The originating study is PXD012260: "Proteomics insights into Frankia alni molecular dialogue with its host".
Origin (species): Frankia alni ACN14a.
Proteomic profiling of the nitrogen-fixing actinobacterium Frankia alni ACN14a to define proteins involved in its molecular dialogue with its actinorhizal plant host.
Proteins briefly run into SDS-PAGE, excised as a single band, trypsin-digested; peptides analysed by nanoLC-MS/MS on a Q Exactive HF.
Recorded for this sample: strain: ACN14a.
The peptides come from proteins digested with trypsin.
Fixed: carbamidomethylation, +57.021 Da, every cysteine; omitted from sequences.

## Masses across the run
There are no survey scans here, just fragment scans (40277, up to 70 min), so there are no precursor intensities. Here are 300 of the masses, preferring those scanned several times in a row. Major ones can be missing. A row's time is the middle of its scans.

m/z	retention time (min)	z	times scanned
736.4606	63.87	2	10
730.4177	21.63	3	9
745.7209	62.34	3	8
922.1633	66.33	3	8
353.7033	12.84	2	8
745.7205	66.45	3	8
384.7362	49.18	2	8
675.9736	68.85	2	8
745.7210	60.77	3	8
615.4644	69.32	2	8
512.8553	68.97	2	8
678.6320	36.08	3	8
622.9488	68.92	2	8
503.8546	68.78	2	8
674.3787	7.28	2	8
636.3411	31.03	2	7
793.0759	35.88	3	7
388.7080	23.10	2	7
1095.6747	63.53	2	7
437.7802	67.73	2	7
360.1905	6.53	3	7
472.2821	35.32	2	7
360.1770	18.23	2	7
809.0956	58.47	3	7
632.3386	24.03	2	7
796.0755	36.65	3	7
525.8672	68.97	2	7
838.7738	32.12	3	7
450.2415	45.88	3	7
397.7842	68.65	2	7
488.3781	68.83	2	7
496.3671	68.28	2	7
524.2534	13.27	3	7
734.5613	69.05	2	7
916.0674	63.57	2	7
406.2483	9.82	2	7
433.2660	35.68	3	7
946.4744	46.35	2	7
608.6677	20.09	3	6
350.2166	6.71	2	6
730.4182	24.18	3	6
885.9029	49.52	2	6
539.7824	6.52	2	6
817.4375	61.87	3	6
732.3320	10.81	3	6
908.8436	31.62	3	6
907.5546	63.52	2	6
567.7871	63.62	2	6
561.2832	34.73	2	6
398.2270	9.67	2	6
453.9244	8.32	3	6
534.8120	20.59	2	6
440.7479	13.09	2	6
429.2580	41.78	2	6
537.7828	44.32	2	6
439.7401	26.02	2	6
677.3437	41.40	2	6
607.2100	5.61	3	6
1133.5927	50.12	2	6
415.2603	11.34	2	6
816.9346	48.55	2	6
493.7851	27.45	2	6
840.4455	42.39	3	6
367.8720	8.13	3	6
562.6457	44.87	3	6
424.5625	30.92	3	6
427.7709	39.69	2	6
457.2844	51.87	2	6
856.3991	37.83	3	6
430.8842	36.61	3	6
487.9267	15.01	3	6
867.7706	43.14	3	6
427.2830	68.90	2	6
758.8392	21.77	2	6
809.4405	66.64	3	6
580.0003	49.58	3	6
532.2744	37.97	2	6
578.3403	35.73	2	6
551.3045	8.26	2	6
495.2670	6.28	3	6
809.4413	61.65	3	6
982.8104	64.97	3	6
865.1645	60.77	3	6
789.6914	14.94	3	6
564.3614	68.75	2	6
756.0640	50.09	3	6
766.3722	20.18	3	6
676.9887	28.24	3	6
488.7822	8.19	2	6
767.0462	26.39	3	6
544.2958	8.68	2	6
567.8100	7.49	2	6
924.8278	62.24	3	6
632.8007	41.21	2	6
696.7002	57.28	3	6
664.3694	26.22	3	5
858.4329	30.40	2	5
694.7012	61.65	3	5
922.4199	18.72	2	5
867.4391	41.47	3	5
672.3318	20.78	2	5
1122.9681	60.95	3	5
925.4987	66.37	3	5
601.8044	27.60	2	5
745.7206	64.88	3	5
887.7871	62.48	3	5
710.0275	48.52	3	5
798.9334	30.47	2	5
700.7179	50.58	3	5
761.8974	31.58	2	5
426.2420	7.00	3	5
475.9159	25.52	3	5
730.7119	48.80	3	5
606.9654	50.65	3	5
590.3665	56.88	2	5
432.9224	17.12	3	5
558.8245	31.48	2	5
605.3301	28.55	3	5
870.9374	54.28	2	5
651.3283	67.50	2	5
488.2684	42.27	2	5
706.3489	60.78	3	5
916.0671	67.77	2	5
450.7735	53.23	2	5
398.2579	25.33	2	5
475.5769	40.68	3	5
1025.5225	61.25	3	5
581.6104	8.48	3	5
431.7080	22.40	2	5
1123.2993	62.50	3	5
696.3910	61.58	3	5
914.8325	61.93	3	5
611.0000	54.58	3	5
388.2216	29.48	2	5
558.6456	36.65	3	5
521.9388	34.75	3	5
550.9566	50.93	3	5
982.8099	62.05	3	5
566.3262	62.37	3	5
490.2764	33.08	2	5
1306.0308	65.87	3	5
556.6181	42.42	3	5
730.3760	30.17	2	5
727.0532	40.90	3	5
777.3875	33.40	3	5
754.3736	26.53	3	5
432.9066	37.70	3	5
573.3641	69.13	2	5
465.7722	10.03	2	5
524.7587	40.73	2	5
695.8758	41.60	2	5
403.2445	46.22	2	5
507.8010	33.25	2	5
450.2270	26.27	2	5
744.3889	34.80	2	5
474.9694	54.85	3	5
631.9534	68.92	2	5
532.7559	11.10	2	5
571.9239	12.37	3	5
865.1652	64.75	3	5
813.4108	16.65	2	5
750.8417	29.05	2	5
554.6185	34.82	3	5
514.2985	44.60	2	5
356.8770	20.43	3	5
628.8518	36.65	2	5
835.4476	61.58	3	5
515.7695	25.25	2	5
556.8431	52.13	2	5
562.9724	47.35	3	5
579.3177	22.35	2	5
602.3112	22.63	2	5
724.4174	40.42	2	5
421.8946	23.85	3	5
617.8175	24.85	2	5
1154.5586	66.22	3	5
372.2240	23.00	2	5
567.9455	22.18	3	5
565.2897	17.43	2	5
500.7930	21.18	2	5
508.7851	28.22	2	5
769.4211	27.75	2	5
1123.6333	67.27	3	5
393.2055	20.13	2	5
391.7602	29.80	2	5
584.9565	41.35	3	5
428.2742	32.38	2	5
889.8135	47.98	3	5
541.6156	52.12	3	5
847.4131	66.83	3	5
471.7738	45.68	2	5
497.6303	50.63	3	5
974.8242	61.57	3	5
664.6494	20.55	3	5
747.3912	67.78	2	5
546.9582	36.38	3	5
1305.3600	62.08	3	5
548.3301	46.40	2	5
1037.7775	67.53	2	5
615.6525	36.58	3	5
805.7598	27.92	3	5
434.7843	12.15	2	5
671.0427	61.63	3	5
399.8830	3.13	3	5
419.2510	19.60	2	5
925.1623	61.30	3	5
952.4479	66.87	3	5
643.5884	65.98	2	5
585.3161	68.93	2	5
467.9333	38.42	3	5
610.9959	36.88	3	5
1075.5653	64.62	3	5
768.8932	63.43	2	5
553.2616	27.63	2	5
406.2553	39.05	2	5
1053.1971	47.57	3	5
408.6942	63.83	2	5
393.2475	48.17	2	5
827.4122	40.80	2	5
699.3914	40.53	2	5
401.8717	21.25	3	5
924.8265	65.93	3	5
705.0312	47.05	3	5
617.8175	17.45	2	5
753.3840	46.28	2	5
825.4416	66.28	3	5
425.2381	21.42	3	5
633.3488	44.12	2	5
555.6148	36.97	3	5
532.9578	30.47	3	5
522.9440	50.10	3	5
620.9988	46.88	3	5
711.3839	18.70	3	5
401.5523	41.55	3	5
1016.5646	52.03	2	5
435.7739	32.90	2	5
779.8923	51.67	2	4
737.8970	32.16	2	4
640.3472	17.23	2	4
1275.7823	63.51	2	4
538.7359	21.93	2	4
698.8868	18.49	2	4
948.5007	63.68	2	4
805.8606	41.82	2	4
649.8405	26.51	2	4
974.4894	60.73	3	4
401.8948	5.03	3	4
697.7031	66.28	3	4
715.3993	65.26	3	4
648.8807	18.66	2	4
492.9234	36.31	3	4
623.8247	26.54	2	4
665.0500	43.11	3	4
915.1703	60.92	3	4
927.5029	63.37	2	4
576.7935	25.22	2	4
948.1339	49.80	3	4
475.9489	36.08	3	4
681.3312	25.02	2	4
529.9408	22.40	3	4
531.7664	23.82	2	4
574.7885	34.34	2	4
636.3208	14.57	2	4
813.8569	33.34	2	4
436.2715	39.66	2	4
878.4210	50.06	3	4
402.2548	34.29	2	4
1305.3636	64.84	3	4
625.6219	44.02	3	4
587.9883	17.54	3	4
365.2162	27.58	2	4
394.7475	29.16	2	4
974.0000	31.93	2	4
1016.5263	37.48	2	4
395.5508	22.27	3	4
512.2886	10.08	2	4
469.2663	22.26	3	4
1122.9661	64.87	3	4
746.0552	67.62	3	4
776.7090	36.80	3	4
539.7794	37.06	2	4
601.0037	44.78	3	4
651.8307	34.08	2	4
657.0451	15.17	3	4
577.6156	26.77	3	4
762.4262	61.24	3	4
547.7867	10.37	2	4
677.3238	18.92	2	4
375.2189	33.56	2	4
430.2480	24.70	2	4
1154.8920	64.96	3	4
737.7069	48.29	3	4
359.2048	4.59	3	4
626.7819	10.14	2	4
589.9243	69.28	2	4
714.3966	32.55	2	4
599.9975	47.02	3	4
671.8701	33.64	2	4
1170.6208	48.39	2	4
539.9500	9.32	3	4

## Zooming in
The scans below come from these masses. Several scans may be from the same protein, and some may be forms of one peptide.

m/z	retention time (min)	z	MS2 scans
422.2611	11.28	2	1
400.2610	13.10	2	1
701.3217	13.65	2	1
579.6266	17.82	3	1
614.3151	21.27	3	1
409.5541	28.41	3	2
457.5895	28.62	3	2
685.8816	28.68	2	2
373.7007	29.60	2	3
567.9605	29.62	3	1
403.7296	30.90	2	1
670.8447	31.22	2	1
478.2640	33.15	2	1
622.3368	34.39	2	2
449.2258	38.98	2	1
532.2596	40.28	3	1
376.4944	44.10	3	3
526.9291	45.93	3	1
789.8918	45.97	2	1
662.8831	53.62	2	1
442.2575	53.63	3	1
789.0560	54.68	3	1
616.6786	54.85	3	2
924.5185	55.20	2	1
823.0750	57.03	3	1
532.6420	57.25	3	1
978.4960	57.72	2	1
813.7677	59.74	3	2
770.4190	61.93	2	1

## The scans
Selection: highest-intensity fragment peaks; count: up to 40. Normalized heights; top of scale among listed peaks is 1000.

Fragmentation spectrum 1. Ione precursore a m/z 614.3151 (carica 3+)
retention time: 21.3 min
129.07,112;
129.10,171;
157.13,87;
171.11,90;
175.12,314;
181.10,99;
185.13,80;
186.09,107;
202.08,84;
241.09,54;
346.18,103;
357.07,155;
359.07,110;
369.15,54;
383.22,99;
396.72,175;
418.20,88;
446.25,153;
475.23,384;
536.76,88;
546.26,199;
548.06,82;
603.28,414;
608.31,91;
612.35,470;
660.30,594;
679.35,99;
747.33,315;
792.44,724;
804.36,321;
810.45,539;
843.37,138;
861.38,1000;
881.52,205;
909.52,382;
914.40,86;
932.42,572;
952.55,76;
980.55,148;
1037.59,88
Suggested sequence: LAVRGDPTVAGGSGGAGGGER [0.99]
Protein: Uncharacterized protein (FRAAL1687, Q0RQ36)
Fragment assignments: y1+ (175.12), y3++ (181.10), y4+ (418.20), y5+ (475.23), y6+ (546.26), y7+ (603.28), y8+ (660.30), y9+ (747.33), y10+ (804.36), y11+ (861.38), y12+ (932.42), b2+ (185.13), b6+ (612.35), b8+ (810.45), b9+ (909.52), b10+ (980.55), y11-H2O+ (843.37), y12-H2O+ (914.40), b8-H2O+ (792.44), b8-H2O++ (396.72), b9-H2O++ (446.25), a2+ (157.13), a9+ (881.52), a10+ (952.55), prec-H2O+++ (608.31), int(AG) (129.07), int(AV) (171.11), int(AGG) (186.09), int(GGS) (202.08)

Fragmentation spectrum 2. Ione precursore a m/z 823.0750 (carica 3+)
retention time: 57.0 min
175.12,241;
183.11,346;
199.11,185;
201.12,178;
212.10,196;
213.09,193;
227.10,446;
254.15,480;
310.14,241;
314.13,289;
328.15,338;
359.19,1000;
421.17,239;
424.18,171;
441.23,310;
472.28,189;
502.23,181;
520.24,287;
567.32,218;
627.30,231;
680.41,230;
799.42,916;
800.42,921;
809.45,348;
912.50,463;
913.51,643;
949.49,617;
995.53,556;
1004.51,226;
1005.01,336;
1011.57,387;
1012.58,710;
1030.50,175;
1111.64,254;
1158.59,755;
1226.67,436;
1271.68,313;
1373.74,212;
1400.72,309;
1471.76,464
Suggested sequence: GGPETQPDTIAEIYWELYTKR [0.99]
Protein: Short chain dehydrogenase (FRAAL2466, Q0RMY1)
Fragment assignments: y1+ (175.12), y4+ (567.32), y5+ (680.41), y6+ (809.45), y7+ (995.53), y8+ (1158.59), y9+ (1271.68), y10+ (1400.72), y11+ (1471.76), y15++ (949.49), b3+ (212.10), y16-H2O++ (1004.51), y16-NH3++ (1005.01), b5-H2O+ (424.18), int(PET-H2O) (310.14), int(PDT) (314.13), int(PET) (328.15), int(PDTIAE) (627.30)

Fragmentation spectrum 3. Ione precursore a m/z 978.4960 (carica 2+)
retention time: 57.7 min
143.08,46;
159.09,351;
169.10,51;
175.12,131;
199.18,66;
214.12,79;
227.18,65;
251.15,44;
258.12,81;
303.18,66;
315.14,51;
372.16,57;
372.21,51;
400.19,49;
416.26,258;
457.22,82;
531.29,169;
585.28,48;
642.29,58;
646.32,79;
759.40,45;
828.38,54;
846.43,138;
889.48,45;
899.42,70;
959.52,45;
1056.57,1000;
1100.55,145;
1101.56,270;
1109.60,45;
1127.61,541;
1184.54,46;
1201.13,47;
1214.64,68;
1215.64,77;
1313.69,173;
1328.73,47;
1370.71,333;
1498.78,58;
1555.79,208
Suggested sequence: unknown

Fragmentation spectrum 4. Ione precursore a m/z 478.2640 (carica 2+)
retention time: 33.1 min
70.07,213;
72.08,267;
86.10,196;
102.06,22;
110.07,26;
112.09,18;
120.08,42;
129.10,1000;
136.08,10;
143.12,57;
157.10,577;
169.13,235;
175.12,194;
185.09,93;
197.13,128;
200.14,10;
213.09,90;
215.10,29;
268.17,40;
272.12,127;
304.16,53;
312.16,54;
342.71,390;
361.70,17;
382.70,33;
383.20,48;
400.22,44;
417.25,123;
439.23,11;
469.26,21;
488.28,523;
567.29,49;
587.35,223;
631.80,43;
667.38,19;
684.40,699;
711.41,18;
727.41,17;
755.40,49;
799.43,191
Suggested sequence: GVDPVALER [0.99]
Protein: Acyl-ACP desaturase (FRAAL0670, Q0RSW0)
Fragment assignments: y1+ (175.12), y2+ (304.16), y3+ (417.25), y4+ (488.28), y5+ (587.35), y6+ (684.40), y6++ (342.71), y7+ (799.43), y7++ (400.22), b2+ (157.10), b3+ (272.12), y6-NH3+ (667.38), a2+ (129.10), prec-H2O++ (469.26), int(PV-CO) (169.13), int(DP-CO) (185.09), int(PV) (197.13), int(DP) (213.09), int(VD) (215.10), int(PVA) (268.17), int(VDP) (312.16), imm. P (70.07), imm. V (72.08), imm. L/I (86.10), imm. E (102.06), imm. R-NH3 (112.09)

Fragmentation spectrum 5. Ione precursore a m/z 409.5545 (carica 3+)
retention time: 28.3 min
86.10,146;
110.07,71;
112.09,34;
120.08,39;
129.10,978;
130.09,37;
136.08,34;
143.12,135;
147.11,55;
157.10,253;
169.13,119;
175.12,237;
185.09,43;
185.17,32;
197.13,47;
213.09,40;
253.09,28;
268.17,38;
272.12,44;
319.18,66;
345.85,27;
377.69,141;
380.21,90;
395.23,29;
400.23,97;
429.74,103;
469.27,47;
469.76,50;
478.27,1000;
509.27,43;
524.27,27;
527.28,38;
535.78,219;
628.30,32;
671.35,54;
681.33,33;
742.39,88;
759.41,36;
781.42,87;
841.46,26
Against scan 4, the neutral mass is about 271.13 Da heavier. Shared peaks include scan 4's b2+, b3+ and y1+. Shifted by that mass, divided by the ion's charge: that scan's y4+ to 759.41 (y6+ here), y6++ to 478.27 (y8++ here), y7++ to 535.78 (y9++ here).
Suggested sequence: GVDPVALERDR [0.99]
Protein: Acyl-ACP desaturase (FRAAL0670, Q0RSW0)
Fragment assignments: y1+ (175.12), y6+ (759.41), y6++ (380.21), y7++ (429.74), y8++ (478.27), y8+++ (319.18), y9++ (535.78), b2+ (157.10), b3+ (272.12), y5-NH3+ (671.35), y6-NH3+ (742.39), y7-NH3+ (841.46), y8-NH3++ (469.76), y9-NH3++ (527.28), a2+ (129.10), int(PV-CO) (169.13), int(DP-CO) (185.09), int(PV) (197.13), int(DP) (213.09), int(PVA) (268.17), imm. L/I (86.10), imm. R-NH3 (112.09)

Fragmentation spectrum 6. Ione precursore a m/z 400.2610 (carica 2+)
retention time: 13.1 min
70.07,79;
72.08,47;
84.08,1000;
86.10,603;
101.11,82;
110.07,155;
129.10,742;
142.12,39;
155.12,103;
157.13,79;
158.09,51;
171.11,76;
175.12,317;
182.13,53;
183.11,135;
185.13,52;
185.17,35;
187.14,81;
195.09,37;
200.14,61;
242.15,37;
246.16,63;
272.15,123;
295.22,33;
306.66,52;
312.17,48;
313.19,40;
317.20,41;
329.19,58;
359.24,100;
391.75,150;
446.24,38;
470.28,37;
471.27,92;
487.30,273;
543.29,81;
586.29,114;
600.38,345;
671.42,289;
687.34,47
Suggested sequence: KAIQIAR [0.99]
Protein: Acyl-ACP desaturase (FRAAL0670, Q0RSW0)
Fragment assignments: y1+ (175.12), y2+ (246.16), y3+ (359.24), y4+ (487.30), y5+ (600.38), y6+ (671.42), b2+ (200.14), y1-NH3+ (158.09), b2-H2O+ (182.13), b2-NH3+ (183.11), b3-H2O+ (295.22), a1+ (101.11), prec-NH3++ (391.75), int(AI-CO) (157.13), int(AI) (185.13), int(IQ) (242.15), int(AIQ) (313.19), imm. K-NH3 (84.08), imm. L/I (86.10)

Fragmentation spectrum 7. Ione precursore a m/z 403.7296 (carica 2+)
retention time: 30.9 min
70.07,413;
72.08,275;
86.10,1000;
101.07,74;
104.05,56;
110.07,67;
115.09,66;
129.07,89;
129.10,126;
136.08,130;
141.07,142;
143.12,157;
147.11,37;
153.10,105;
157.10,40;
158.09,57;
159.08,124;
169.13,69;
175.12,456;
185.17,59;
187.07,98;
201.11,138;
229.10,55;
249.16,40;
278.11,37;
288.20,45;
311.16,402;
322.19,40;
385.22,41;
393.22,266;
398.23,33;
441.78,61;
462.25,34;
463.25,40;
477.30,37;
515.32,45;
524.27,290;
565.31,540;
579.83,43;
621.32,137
Suggested sequence: AGIYNLR [0.95]
Protein: Acyl-ACP desaturase (FRAAL0670, Q0RSW0)
Fragment assignments: y1+ (175.12), y2+ (288.20), y4+ (565.31), b2+ (129.07), y1-NH3+ (158.09), y3-NH3+ (385.22), a2+ (101.07), int(YN) (278.11), imm. L/I (86.10), imm. Y (136.08)

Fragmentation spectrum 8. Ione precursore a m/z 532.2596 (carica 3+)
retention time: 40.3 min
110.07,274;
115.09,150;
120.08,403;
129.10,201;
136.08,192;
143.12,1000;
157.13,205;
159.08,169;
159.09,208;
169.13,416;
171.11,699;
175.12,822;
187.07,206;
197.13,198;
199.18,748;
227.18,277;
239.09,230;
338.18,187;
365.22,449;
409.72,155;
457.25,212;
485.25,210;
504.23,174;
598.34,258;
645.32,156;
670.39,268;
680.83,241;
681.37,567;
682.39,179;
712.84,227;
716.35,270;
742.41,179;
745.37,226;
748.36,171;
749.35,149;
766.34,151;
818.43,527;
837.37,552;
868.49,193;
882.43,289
Suggested sequence: VAADENLHM(ox)IFYR [0.99]
Protein: Acyl-ACP desaturase (FRAAL0670, Q0RSW0)
Fragment assignments: y1+ (175.12), y2+ (338.18), y3+ (485.25), y4+ (598.34), y5+ (745.37), y6+ (882.43), y11++ (712.84), y12++ (748.36), b2+ (171.11), y5-CH4SO+ (681.37), y6-CH4SO+ (818.43), y11-CH4SO++ (680.83), y12-CH4SO++ (716.35), a2+ (143.12), int(AD-CO) (159.08), int(AD) (187.07), imm. H (110.07), imm. F (120.08), imm. Y (136.08)

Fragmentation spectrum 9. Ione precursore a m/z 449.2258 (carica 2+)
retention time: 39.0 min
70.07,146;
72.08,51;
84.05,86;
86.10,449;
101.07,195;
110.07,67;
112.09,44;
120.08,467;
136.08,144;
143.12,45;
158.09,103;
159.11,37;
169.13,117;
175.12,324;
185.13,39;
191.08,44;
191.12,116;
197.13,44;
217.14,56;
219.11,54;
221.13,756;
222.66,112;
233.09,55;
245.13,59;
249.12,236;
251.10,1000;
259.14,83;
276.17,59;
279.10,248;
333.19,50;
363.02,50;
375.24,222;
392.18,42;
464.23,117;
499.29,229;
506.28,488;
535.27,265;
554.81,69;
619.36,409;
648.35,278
Suggested sequence: DYLMVTR [0.90]
Protein: Acyl-ACP desaturase (FRAAL0670, Q0RSW0)
Fragment assignments: y1+ (175.12), y2+ (276.17), y3+ (375.24), y4+ (506.28), y5+ (619.36), b2+ (279.10), b3+ (392.18), y1-NH3+ (158.09), y2-NH3+ (259.14), y4-NH3++ (245.13), a2+ (251.10), imm. V (72.08), imm. L/I (86.10), imm. R-NH3 (112.09), imm. Y (136.08)
Probable second peptide in the scan: TFLAMASR (2+), giving b2+ (249.12), y3+ (333.19), y4+ (464.23), y5+ (535.27), y6+ (648.35)

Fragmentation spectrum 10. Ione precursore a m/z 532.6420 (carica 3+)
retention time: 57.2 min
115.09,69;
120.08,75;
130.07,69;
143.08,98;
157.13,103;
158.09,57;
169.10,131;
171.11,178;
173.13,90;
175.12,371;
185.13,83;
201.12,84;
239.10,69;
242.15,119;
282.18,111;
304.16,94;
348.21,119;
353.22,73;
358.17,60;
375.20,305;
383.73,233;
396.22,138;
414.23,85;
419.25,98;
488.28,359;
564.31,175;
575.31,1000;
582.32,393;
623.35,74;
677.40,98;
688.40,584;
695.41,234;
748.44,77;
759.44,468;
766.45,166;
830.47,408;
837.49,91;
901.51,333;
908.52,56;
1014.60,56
Suggested sequence: LGAATPAIAAALSLAER [0.99]
Protein: Uncharacterized protein (FRAAL2711, Q0RM95)
Fragment assignments: y1+ (175.12), y2+ (304.16), y3+ (375.20), y4+ (488.28), y5+ (575.31), y6+ (688.40), y7+ (759.44), y8+ (830.47), y9+ (901.51), y10+ (1014.60), b2+ (171.11), b3+ (242.15), b5+ (414.23), b7+ (582.32), b8+ (695.41), b9+ (766.45), b11+ (908.52), y1-NH3+ (158.09), y3-NH3+ (358.17), b5-H2O+ (396.22), b7-H2O+ (564.31), b8-H2O+ (677.40), b9-H2O+ (748.44), int(AA-CO) (115.09), int(AA) (143.08), int(AI-CO) (157.13), int(PA) (169.10), int(LS-CO) (173.13), int(AI) (185.13), int(LS) (201.12), int(PAI) (282.18), int(PAIA) (353.22)

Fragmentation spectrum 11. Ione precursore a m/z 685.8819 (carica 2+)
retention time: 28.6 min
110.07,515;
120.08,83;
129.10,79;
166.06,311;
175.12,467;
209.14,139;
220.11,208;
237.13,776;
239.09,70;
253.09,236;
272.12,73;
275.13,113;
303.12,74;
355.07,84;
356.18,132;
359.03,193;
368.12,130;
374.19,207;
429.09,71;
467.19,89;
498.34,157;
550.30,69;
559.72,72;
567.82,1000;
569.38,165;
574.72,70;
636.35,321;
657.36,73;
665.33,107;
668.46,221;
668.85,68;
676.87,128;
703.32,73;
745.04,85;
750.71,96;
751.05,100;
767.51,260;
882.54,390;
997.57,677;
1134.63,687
Suggested sequence: VHHDDVVAPILR [0.99]
Protein: Acyl-ACP desaturase (FRAAL0670, Q0RSW0)
Fragment assignments: y1+ (175.12), y4+ (498.34), y5+ (569.38), y7+ (767.51), y8+ (882.54), y9+ (997.57), y10+ (1134.63), y10++ (567.82), y11++ (636.35), b2+ (237.13), b3+ (374.19), b6+ (703.32), b3-H2O+ (356.18), a2+ (209.14), prec-H2O++ (676.87), int(HD) (253.09), int(HH) (275.13), int(HDD) (368.12), int(HDDV) (467.19), imm. H (110.07)

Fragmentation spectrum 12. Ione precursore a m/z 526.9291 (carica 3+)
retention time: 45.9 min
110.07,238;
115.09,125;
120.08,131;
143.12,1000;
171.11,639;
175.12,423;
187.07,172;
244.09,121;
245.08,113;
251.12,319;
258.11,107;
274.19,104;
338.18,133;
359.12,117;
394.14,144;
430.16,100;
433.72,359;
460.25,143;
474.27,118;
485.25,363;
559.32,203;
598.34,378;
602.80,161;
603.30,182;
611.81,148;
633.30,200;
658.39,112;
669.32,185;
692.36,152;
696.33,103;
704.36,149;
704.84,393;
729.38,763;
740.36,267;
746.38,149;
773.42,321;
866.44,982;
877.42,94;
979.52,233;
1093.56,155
Against scan 8, this peptide measures about 15.99 Da lighter. Recurring here: scan 8's b2+, y1+, y2+, y3+ and y4+. Moved by the same mass, divided by the ion's charge: that scan's y5+ to 729.38, y6+ to 866.44, y11++ to 704.84, y12++ to 740.36.
Suggested sequence: VAADENLHMIFYR [0.99]
Protein: Acyl-ACP desaturase (FRAAL0670, Q0RSW0)
Fragment assignments: y1+ (175.12), y2+ (338.18), y3+ (485.25), y4+ (598.34), y5+ (729.38), y6+ (866.44), y6++ (433.72), y7+ (979.52), y8+ (1093.56), y9++ (611.81), y10++ (669.32), y11++ (704.84), y12++ (740.36), b2+ (171.11), y9-H2O++ (602.80), b7-NH3+ (696.33), a2+ (143.12), int(AD) (187.07), int(EN) (244.09), int(DE) (245.08), int(AAD) (258.11), int(DEN) (359.12), int(ADEN) (430.16), imm. H (110.07), imm. F (120.08), y9-H2O++ isotope (603.30)

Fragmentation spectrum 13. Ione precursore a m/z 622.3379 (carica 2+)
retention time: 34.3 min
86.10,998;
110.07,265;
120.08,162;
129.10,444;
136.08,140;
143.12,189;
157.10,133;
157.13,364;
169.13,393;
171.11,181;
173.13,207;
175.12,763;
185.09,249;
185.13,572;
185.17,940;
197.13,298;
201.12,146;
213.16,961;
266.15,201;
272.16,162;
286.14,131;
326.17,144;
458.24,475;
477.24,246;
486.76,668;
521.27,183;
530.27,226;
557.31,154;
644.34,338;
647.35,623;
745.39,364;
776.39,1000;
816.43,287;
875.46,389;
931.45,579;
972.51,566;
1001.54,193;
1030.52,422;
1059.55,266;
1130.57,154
Suggested sequence: IASPVEGLSQSR [0.99]
Protein: Peptide deformylase (def, Q0RBP8)
Fragment assignments: y1+ (175.12), y4+ (477.24), y6+ (647.35), y7+ (776.39), y8+ (875.46), y9+ (972.51), y9++ (486.76), y10+ (1059.55), y10++ (530.27), y11+ (1130.57), b2+ (185.13), b3+ (272.16), y10-H2O++ (521.27), a2+ (157.13), int(GL-CO) (143.12), int(SP-CO) (157.10), int(PV-CO) (169.13), int(GL) (171.11), int(LS-CO) (173.13), int(SP) (185.09), int(PV) (197.13), int(LS) (201.12), int(VEG) (286.14), int(PVE) (326.17), imm. L/I (86.10)

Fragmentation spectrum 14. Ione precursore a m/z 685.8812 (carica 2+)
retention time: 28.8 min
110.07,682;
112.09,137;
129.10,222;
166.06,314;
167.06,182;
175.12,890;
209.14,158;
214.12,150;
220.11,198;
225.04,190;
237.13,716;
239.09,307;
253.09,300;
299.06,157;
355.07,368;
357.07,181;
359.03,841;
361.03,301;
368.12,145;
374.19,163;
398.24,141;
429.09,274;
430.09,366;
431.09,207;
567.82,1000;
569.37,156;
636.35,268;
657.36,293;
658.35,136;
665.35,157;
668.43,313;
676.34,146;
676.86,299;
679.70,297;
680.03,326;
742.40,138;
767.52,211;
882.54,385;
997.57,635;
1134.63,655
The same precursor as scan 11 and at about the same time. The peaks in common include that scan's y1+, y5+, y7+, y8+, y9+, y10+, y10++ and y11++.
Suggested sequence: VHHDDVVAPILR [0.99]
Protein: Acyl-ACP desaturase (FRAAL0670, Q0RSW0)
Fragment assignments: y1+ (175.12), y5+ (569.37), y7+ (767.52), y8+ (882.54), y9+ (997.57), y10+ (1134.63), y10++ (567.82), y11++ (636.35), b2+ (237.13), b3+ (374.19), a2+ (209.14), int(HD) (253.09), int(HDD) (368.12), imm. H (110.07), imm. R-NH3 (112.09)

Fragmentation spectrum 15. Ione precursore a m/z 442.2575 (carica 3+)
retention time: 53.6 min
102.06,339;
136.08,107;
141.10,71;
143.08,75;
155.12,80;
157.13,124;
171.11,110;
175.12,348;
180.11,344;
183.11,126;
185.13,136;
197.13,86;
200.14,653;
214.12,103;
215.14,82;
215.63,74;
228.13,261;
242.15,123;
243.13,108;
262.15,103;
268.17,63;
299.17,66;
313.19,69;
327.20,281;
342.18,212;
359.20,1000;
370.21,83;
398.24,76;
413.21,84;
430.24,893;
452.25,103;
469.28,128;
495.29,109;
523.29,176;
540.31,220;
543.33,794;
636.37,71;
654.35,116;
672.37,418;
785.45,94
Suggested sequence: NLVAAALEIAPSR [0.99]
Protein: Acyl-ACP desaturase (FRAAL0670, Q0RSW0)
Fragment assignments: y1+ (175.12), y2+ (262.15), y3+ (359.20), y3++ (180.11), y4+ (430.24), y4++ (215.63), y5+ (543.33), y6+ (672.37), y7+ (785.45), b2+ (228.13), b3+ (327.20), b4+ (398.24), b5+ (469.28), b6+ (540.31), y3-NH3+ (342.18), y4-NH3+ (413.21), y6-H2O+ (654.35), b5-NH3+ (452.25), b6-NH3+ (523.29), b7-NH3+ (636.37), a2+ (200.14), int(AA) (143.08), int(AL-CO) (157.13), int(VA) (171.11), int(AL) (185.13), int(AAA) (214.12), int(LE-CO) (215.14), int(VAA) (242.15), int(LE) (243.13), int(VAAA) (313.19), imm. E (102.06)

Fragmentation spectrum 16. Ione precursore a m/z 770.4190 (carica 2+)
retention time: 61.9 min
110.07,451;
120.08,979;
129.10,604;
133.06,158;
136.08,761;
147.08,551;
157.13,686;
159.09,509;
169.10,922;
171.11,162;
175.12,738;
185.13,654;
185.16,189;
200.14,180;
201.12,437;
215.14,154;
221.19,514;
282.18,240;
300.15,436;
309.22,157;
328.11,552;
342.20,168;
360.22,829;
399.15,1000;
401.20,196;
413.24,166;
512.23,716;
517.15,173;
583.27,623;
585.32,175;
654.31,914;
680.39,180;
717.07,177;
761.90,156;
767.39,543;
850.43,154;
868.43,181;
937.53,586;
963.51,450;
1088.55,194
Suggested sequence: DDPALAALTLADLLAG [0.99]
Protein: Uncharacterized protein (FRAAL1687, Q0RQ36)
Fragment assignments: y2+ (147.08), b3+ (328.11), b4+ (399.15), b5+ (512.23), b6+ (583.27), b7+ (654.31), b8+ (767.39), b9+ (868.43), b9-H2O+ (850.43), b10-H2O+ (963.51), prec-NH3++ (761.90), int(PAL) (282.18), int(LAD) (300.15), int(DLL) (342.20), int(TLAD) (401.20)

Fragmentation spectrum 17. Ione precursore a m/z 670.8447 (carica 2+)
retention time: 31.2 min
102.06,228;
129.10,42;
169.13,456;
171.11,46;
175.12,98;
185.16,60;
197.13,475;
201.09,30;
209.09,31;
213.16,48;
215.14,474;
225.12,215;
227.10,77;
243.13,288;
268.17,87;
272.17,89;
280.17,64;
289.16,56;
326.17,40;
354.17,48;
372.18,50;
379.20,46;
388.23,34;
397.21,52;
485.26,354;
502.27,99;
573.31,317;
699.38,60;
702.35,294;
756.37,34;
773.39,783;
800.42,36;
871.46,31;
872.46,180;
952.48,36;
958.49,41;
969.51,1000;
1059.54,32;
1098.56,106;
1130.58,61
Suggested sequence: ELEPVAEANVNR [0.99]
Protein: Acyl-ACP desaturase (FRAAL0670, Q0RSW0)
Fragment assignments: y1+ (175.12), y2+ (289.16), y3+ (388.23), y4+ (502.27), y5+ (573.31), y6+ (702.35), y7+ (773.39), y8+ (872.46), y9+ (969.51), y9++ (485.26), y10+ (1098.56), b2+ (243.13), b3+ (372.18), y7-NH3+ (756.37), y9-NH3+ (952.48), b2-H2O+ (225.12), b3-H2O+ (354.17), a1+ (102.06), a2+ (215.14), int(PV-CO) (169.13), int(VA) (171.11), int(PV) (197.13), int(AE) (201.09), int(EP-H2O) (209.09), int(EP) (227.10), int(PVA) (268.17), int(EPV) (326.17), int(EPVA) (397.21)

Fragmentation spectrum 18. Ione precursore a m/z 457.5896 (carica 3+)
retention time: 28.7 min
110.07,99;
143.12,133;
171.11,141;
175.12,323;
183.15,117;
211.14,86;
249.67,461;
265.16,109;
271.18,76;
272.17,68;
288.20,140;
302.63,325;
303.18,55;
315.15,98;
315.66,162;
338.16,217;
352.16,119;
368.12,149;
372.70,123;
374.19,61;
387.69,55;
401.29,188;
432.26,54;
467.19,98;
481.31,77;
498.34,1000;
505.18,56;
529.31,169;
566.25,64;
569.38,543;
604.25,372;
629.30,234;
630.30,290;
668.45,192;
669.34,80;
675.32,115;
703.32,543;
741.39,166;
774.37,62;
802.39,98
The same neutral mass as scan 14, in a different charge state and at about the same time. Recurring here: scan 14's b3+, y1+ and y5+.
Suggested sequence: VHHDDVVAPILR [0.99]
Protein: Acyl-ACP desaturase (FRAAL0670, Q0RSW0)
Fragment assignments: y1+ (175.12), y2+ (288.20), y3+ (401.29), y4+ (498.34), y4++ (249.67), y5+ (569.38), y6+ (668.45), b3+ (374.19), b5+ (604.25), b5++ (302.63), b6+ (703.32), b6++ (352.16), b7+ (802.39), y2-NH3+ (271.18), y4-NH3+ (481.31), a6+ (675.32), int(VA-CO) (143.12), int(VA) (171.11), int(PI-CO) (183.15), int(PI) (211.14), int(HDD) (368.12), int(HDDV) (467.19), int(HHDD) (505.18), imm. H (110.07)

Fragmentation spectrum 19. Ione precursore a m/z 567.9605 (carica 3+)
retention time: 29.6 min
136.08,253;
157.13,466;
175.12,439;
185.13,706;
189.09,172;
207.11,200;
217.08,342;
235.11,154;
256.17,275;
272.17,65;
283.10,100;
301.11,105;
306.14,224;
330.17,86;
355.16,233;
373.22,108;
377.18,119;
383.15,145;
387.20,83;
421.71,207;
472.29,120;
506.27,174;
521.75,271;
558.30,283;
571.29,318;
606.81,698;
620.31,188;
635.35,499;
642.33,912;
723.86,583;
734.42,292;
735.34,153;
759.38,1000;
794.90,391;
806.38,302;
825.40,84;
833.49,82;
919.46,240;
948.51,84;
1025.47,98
Suggested sequence: LAAYAAVAEGAGNRPDR [0.99]
Protein: Uncharacterized protein (FRAAL2711, Q0RM95)
Fragment assignments: y1+ (175.12), y3+ (387.20), y8++ (421.71), y10++ (521.75), y11++ (571.29), y12++ (606.81), y13++ (642.33), y14++ (723.86), y15++ (759.38), y16++ (794.90), b2+ (185.13), b3+ (256.17), y8-NH3+ (825.40), y10-NH3+ (1025.47), a2+ (157.13), int(AY-CO) (207.11), int(AY) (235.11), int(AAY) (306.14), int(AAYA) (377.18), imm. Y (136.08)
Probable second peptide in the scan: QGDVVYVTPR (2+), giving y2+ (272.17), b3+ (301.11), y3+ (373.22), y4+ (472.29), y5+ (635.35), y6+ (734.42), y7+ (833.49), y8+ (948.51)

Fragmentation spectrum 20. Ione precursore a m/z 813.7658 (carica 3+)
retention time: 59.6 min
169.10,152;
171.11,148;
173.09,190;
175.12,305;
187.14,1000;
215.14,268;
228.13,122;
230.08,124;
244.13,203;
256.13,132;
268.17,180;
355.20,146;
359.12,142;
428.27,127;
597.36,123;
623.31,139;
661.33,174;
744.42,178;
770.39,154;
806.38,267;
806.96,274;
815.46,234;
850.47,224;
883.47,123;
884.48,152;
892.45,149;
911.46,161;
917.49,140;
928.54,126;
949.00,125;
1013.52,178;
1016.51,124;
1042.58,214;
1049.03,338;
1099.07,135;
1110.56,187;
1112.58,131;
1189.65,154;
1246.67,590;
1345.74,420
Suggested sequence: unassigned
Several fragments fit a peptide of similar m/z: LGINDEVSPAVVGFNLAFHTLAR (3+), giving b2+ (171.11), y1+ (175.12), y6+ (744.42), y7+ (815.46), y8+ (928.54), y9+ (1042.58), y10+ (1189.65), y11+ (1246.67), y12+ (1345.74)

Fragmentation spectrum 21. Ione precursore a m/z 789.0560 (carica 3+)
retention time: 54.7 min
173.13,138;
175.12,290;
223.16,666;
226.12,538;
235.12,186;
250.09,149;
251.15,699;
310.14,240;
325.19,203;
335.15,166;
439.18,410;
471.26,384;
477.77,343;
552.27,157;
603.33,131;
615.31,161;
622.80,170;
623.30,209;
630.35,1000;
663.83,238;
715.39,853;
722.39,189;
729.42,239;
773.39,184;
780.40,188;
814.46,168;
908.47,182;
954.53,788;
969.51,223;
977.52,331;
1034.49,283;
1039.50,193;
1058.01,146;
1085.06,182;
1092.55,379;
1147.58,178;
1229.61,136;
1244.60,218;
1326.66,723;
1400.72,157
Suggested sequence: HLGIATEWMPHDYVPWSLGR [0.99]
Protein: Acyl-ACP desaturase (FRAAL0670, Q0RSW0)
Fragment assignments: y1+ (175.12), y6+ (715.39), y7+ (814.46), y8+ (977.52), y9+ (1092.55), y10+ (1229.61), y10++ (615.31), y11+ (1326.66), y11++ (663.83), y18++ (1058.01), b2+ (251.15), b7+ (722.39), b8+ (908.47), b9+ (1039.50), a2+ (223.16), int(PH) (235.12)

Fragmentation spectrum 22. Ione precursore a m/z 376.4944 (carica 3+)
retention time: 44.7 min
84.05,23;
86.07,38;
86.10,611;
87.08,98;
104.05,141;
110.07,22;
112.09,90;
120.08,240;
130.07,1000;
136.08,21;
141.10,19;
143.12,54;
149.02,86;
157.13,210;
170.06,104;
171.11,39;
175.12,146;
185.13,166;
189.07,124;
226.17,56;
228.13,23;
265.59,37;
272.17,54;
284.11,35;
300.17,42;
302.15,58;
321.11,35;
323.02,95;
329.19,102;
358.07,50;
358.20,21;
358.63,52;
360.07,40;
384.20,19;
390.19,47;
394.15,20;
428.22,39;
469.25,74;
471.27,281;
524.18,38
Suggested sequence: no reliable match

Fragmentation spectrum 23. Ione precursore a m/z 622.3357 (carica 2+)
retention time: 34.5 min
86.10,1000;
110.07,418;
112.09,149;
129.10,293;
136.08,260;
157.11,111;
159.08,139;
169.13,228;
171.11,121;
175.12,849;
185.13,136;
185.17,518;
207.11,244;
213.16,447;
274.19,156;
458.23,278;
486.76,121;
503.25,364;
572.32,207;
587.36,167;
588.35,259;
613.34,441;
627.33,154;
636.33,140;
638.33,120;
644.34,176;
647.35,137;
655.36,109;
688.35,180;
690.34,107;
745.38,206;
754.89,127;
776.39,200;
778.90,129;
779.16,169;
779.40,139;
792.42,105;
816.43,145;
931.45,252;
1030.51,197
Same precursor as scan 13 and at about the same time. Shared peaks include scan 13's b2+, y1+, y6+, y7+ and y9++.
Suggested sequence: IASPVEGLSQSR [0.90]
Protein: Peptide deformylase (def, Q0RBP8)
Fragment assignments: y1+ (175.12), y6+ (647.35), y7+ (776.39), y9++ (486.76), b2+ (185.13), y1-H2O+ (157.11), b7-H2O+ (636.33), imm. L/I (86.10), imm. R-NH3 (112.09)

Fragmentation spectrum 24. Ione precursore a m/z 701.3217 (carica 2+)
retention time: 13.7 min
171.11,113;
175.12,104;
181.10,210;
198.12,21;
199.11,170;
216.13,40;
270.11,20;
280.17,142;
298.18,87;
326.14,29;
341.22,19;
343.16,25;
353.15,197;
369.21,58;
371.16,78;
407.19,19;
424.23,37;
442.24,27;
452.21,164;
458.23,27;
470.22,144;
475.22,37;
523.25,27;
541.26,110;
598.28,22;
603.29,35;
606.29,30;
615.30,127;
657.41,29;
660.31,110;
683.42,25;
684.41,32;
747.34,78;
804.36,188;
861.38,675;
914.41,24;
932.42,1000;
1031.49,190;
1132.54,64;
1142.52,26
Compared with scan 1, this peptide measures about 439.29 Da lighter. Shared peaks include scan 1's y1+, y5+, y7+, y8+, y9+, y10+, y11+ and y12+. Moved by the same mass: that scan's b8+ to 371.16 (b4+ here), b9+ to 470.22 (b5+ here), b10+ to 541.26 (b6+ here).
Suggested sequence: GDPTVAGGSGGAGGGER [0.99]
Protein: Uncharacterized protein (FRAAL1687, Q0RQ36)
Fragment assignments: y1+ (175.12), y5+ (475.22), y7+ (603.29), y8+ (660.31), y9+ (747.34), y10+ (804.36), y11+ (861.38), y12+ (932.42), y13+ (1031.49), y14+ (1132.54), y15++ (615.30), b3+ (270.11), b4+ (371.16), b5+ (470.22), b6+ (541.26), b7+ (598.28), y12-H2O+ (914.41), y15-H2O++ (606.29), b4-H2O+ (353.15), b5-H2O+ (452.21), b6-H2O+ (523.25), a4+ (343.16), int(VA) (171.11), int(PT-H2O) (181.10), int(PT) (199.11), int(PTV-H2O) (280.17), int(PTV) (298.18), int(PTVA) (369.21)

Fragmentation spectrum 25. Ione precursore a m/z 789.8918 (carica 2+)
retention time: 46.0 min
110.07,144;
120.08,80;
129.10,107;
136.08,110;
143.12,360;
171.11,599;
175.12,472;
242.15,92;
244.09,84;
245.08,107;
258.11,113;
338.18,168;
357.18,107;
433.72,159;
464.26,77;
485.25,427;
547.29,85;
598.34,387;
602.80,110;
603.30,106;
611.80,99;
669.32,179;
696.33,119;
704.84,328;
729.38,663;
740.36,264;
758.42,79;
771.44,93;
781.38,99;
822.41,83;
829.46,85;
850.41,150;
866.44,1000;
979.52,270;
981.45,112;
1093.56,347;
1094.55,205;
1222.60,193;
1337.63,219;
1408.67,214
Same neutral mass as scan 12, in a different charge state and at about the same time. Recurring here: scan 12's y6+, y6++, y7+, y8+, y9++, y10++, y11++ and y12++.
Suggested sequence: VAADENLHMIFYR [0.99]
Protein: Acyl-ACP desaturase (FRAAL0670, Q0RSW0)
Fragment assignments: y1+ (175.12), y2+ (338.18), y3+ (485.25), y4+ (598.34), y5+ (729.38), y6+ (866.44), y6++ (433.72), y7+ (979.52), y8+ (1093.56), y8++ (547.29), y9+ (1222.60), y9++ (611.80), y10+ (1337.63), y10++ (669.32), y11+ (1408.67), y11++ (704.84), y12++ (740.36), b2+ (171.11), b3+ (242.15), b4+ (357.18), b8+ (850.41), b9+ (981.45), y9-H2O++ (602.80), y9-NH3++ (603.30), b7-NH3+ (696.33), a2+ (143.12), a8+ (822.41), prec-NH3++ (781.38), int(EN) (244.09), int(DE) (245.08), int(AAD) (258.11), imm. H (110.07), imm. F (120.08), imm. Y (136.08)

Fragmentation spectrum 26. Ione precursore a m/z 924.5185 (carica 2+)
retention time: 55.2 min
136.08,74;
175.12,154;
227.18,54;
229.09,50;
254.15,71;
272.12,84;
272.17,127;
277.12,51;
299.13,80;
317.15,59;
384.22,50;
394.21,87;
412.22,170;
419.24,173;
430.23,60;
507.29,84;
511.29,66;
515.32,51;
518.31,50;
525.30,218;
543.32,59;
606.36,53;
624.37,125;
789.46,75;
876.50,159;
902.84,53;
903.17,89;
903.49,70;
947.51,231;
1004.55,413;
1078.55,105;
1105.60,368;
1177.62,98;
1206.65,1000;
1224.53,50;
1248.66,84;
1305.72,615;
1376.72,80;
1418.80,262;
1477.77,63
Suggested sequence: GTGTLLVTTGASSALVFPR [0.99]
Protein: Short chain dehydrogenase (FRAAL2466, Q0RMY1)
Fragment assignments: y1+ (175.12), y2+ (272.17), y3+ (419.24), y4+ (518.31), y7+ (789.46), y8+ (876.50), y10+ (1004.55), y11+ (1105.60), y12+ (1206.65), y13+ (1305.72), y14+ (1418.80), b4+ (317.15), b5+ (430.23), b6+ (543.32), b4-H2O+ (299.13), b5-H2O+ (412.22), b6-H2O+ (525.30), b7-H2O+ (624.37), a6+ (515.32), int(LL) (227.18)
Probable second peptide in the scan: GVDVTGAAVEYAGEGLLAR (2+), giving b3+ (272.12), y10+ (1078.55), y11+ (1177.62), y12+ (1248.66), y14+ (1376.72), y15+ (1477.77)

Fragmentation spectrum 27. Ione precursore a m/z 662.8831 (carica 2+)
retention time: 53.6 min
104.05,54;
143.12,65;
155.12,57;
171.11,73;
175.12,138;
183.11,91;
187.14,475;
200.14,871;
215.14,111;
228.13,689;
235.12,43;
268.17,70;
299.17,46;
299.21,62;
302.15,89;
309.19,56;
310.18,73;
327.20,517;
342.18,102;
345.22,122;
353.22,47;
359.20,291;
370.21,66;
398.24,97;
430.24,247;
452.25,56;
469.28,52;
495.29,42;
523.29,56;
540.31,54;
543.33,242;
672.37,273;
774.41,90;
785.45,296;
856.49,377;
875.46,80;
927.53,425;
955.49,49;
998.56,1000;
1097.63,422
The same neutral mass as scan 15, at another charge and at about the same time. Shared peaks include that scan's b5+, b6+, y1+, y3+, y4+, y5+, y6+ and y7+.
Suggested sequence: NLVAAALEIAPSR [0.99]
Protein: Acyl-ACP desaturase (FRAAL0670, Q0RSW0)
Fragment assignments: y1+ (175.12), y3+ (359.20), y4+ (430.24), y5+ (543.33), y6+ (672.37), y7+ (785.45), y8+ (856.49), y9+ (927.53), y10+ (998.56), y11+ (1097.63), b2+ (228.13), b3+ (327.20), b4+ (398.24), b5+ (469.28), b6+ (540.31), y3-NH3+ (342.18), b3-H2O+ (309.19), b3-NH3+ (310.18), b5-NH3+ (452.25), b6-NH3+ (523.29), a2+ (200.14), a3+ (299.21), int(VA-CO) (143.12), int(VA) (171.11)

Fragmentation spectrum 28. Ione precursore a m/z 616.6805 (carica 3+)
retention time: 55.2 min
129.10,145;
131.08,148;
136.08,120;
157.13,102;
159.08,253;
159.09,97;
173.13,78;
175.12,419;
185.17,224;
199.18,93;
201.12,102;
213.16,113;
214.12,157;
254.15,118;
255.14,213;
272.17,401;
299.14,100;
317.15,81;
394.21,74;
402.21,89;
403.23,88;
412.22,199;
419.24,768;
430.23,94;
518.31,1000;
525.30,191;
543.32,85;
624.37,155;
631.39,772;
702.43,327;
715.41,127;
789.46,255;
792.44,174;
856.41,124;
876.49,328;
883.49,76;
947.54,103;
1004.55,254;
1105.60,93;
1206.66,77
Same neutral mass as scan 26, in a different charge state and at about the same time. Shared peaks include that scan's y2+, y3+, y4+, y7+, y8+, y10+, y11+ and y12+.
Suggested sequence: GTGTLLVTTGASSALVFPR [0.99]
Protein: Short chain dehydrogenase (FRAAL2466, Q0RMY1)
Fragment assignments: y1+ (175.12), y2+ (272.17), y3+ (419.24), y4+ (518.31), y5+ (631.39), y6+ (702.43), y7+ (789.46), y8+ (876.49), y9+ (947.54), y10+ (1004.55), y11+ (1105.60), y12+ (1206.66), b2+ (159.08), b4+ (317.15), b5+ (430.23), b6+ (543.32), y2-NH3+ (255.14), y3-NH3+ (402.21), b4-H2O+ (299.14), b5-H2O+ (412.22), b6-H2O+ (525.30), b7-H2O+ (624.37), b10-H2O+ (883.49), a2+ (131.08), int(VT-CO) (173.13), int(LV-CO) (185.17), int(VT) (201.12), int(LV) (213.16)

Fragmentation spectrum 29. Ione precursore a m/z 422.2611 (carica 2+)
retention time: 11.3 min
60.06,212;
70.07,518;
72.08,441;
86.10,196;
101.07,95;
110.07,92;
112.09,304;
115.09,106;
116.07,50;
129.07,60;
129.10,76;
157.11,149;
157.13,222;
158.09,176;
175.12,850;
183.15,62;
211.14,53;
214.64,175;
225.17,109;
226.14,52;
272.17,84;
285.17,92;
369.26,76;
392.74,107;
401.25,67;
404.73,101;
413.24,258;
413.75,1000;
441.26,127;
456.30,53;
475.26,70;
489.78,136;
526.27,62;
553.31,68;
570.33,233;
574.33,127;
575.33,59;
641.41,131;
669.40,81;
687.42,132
Suggested sequence: RLGQLTR [0.25]; or RLAQSLR [0.15]; or RLAKAER [0.15]; or RLALTGGR [0.05]; or another sequence or form [0.40]
Fragment assignments, taking the likeliest candidate: y1+ (175.12), y5+ (574.33), y6+ (687.42), b6+ (669.40), y1-H2O+ (157.11), y1-NH3+ (158.09), a6+ (641.41), prec-NH3++ (413.75), imm. L/I (86.10), imm. Q (101.07), imm. R-NH3 (112.09)

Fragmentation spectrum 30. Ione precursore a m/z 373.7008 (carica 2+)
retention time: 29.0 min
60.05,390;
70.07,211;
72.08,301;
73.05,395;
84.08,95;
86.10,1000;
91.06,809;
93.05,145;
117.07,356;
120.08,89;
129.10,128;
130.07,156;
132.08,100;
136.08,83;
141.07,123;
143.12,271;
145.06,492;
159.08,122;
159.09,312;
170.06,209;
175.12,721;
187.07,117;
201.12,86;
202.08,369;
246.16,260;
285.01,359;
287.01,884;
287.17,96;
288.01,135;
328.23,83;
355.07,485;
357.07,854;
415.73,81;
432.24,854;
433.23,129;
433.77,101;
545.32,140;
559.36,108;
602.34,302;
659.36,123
Suggested sequence: SGGLWAR [0.99]
Protein: Uncharacterized protein (FRAAL1687, Q0RQ36)
Fragment assignments: y1+ (175.12), y2+ (246.16), y3+ (432.24), y4+ (545.32), y5+ (602.34), y6+ (659.36), b2+ (145.06), b3+ (202.08), a1+ (60.05), a2+ (117.07), imm. L/I (86.10), imm. W (159.09)

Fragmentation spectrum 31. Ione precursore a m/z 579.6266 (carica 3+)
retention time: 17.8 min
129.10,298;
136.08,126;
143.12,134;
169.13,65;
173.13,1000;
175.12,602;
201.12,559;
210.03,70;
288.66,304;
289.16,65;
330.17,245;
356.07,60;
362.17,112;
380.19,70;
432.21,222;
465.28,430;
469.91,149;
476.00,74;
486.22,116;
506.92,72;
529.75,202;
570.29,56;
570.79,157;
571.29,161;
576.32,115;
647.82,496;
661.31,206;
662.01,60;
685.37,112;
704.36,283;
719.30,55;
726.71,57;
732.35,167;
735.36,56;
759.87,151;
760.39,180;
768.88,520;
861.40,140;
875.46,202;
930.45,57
Suggested sequence: SLELHVEHTDTSGRR [0.90]
Protein: Peptide deformylase (def, Q0RBP8)
Fragment assignments: y1+ (175.12), y5+ (576.32), y5++ (288.66), y9++ (529.75), y11++ (647.82), y12++ (704.36), y12+++ (469.91), y13++ (768.88), b2+ (201.12), b3+ (330.17), y10-H2O++ (570.29), y13-H2O++ (759.87), a2+ (173.13), int(ELH) (380.19)

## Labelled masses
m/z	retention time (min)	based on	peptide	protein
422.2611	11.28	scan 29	RLGQLTR (only a guess)	-
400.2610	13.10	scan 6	KAIQIAR	Acyl-ACP desaturase (Q0RSW0)
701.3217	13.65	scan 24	GDPTVAGGSGGAGGGER	Uncharacterized protein (Q0RQ36)
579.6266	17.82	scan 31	SLELHVEHTDTSGRR	def
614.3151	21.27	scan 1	LAVRGDPTVAGGSGGAGGGER	Uncharacterized protein (Q0RQ36)
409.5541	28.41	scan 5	GVDPVALERDR	Acyl-ACP desaturase (Q0RSW0)
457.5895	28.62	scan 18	VHHDDVVAPILR	Acyl-ACP desaturase (Q0RSW0)
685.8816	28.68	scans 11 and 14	VHHDDVVAPILR	Acyl-ACP desaturase (Q0RSW0)
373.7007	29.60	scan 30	SGGLWAR	Uncharacterized protein (Q0RQ36)
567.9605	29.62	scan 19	LAAYAAVAEGAGNRPDR	Uncharacterized protein (Q0RM95)
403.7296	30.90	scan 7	AGIYNLR	Acyl-ACP desaturase (Q0RSW0)
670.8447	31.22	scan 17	ELEPVAEANVNR	Acyl-ACP desaturase (Q0RSW0)
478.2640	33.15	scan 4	GVDPVALER	Acyl-ACP desaturase (Q0RSW0)
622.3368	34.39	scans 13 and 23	IASPVEGLSQSR	def
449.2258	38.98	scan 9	DYLMVTR	Acyl-ACP desaturase (Q0RSW0)
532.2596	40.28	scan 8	VAADENLHM(ox)IFYR	Acyl-ACP desaturase (Q0RSW0)
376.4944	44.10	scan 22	unlabelled	-
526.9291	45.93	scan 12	VAADENLHMIFYR	Acyl-ACP desaturase (Q0RSW0)
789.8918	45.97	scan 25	VAADENLHMIFYR	Acyl-ACP desaturase (Q0RSW0)
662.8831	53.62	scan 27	NLVAAALEIAPSR	Acyl-ACP desaturase (Q0RSW0)
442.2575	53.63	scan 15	NLVAAALEIAPSR	Acyl-ACP desaturase (Q0RSW0)
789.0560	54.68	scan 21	HLGIATEWMPHDYVPWSLGR	Acyl-ACP desaturase (Q0RSW0)
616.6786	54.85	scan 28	GTGTLLVTTGASSALVFPR	Short chain dehydrogenase (Q0RMY1)
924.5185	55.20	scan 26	GTGTLLVTTGASSALVFPR	Short chain dehydrogenase (Q0RMY1)
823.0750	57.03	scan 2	GGPETQPDTIAEIYWELYTKR	Short chain dehydrogenase (Q0RMY1)
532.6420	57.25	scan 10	LGAATPAIAAALSLAER	Uncharacterized protein (Q0RM95)
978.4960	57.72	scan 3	unlabelled	-
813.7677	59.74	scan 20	unlabelled	-
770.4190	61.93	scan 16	DDPALAALTLADLLAG	Uncharacterized protein (Q0RQ36)

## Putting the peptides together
- Scans 1, 16, 24 and 30: 4 peptides of Uncharacterized protein (FRAAL1687, Q0RQ36). These scans cover residues 2-8, 214-234 and 340-355 of its 355 residues.
- Scans 2, 26 and 28: 2 peptides of Short chain dehydrogenase (FRAAL2466, Q0RMY1). These scans cover residues 135-153 and 194-214 of its 224 residues.
- Scans 4, 5, 6, 7, 8, 9, 11, 12, 14, 15, 17, 18, 21, 25 and 27: 10 peptides of Acyl-ACP desaturase (FRAAL0670, Q0RSW0). These scans cover residues 12-43, 112-129, 181-206 and 231-256 of its 312 residues.
- Scans 10 and 19: 2 peptides of Uncharacterized protein (FRAAL2711, Q0RM95). These scans cover residues 126-142 and 290-306 of its 439 residues.
- Scans 13, 23 and 31: 2 peptides of Peptide deformylase (def, Q0RBP8). These scans cover residues 47-58 and 484-498 of its 550 residues.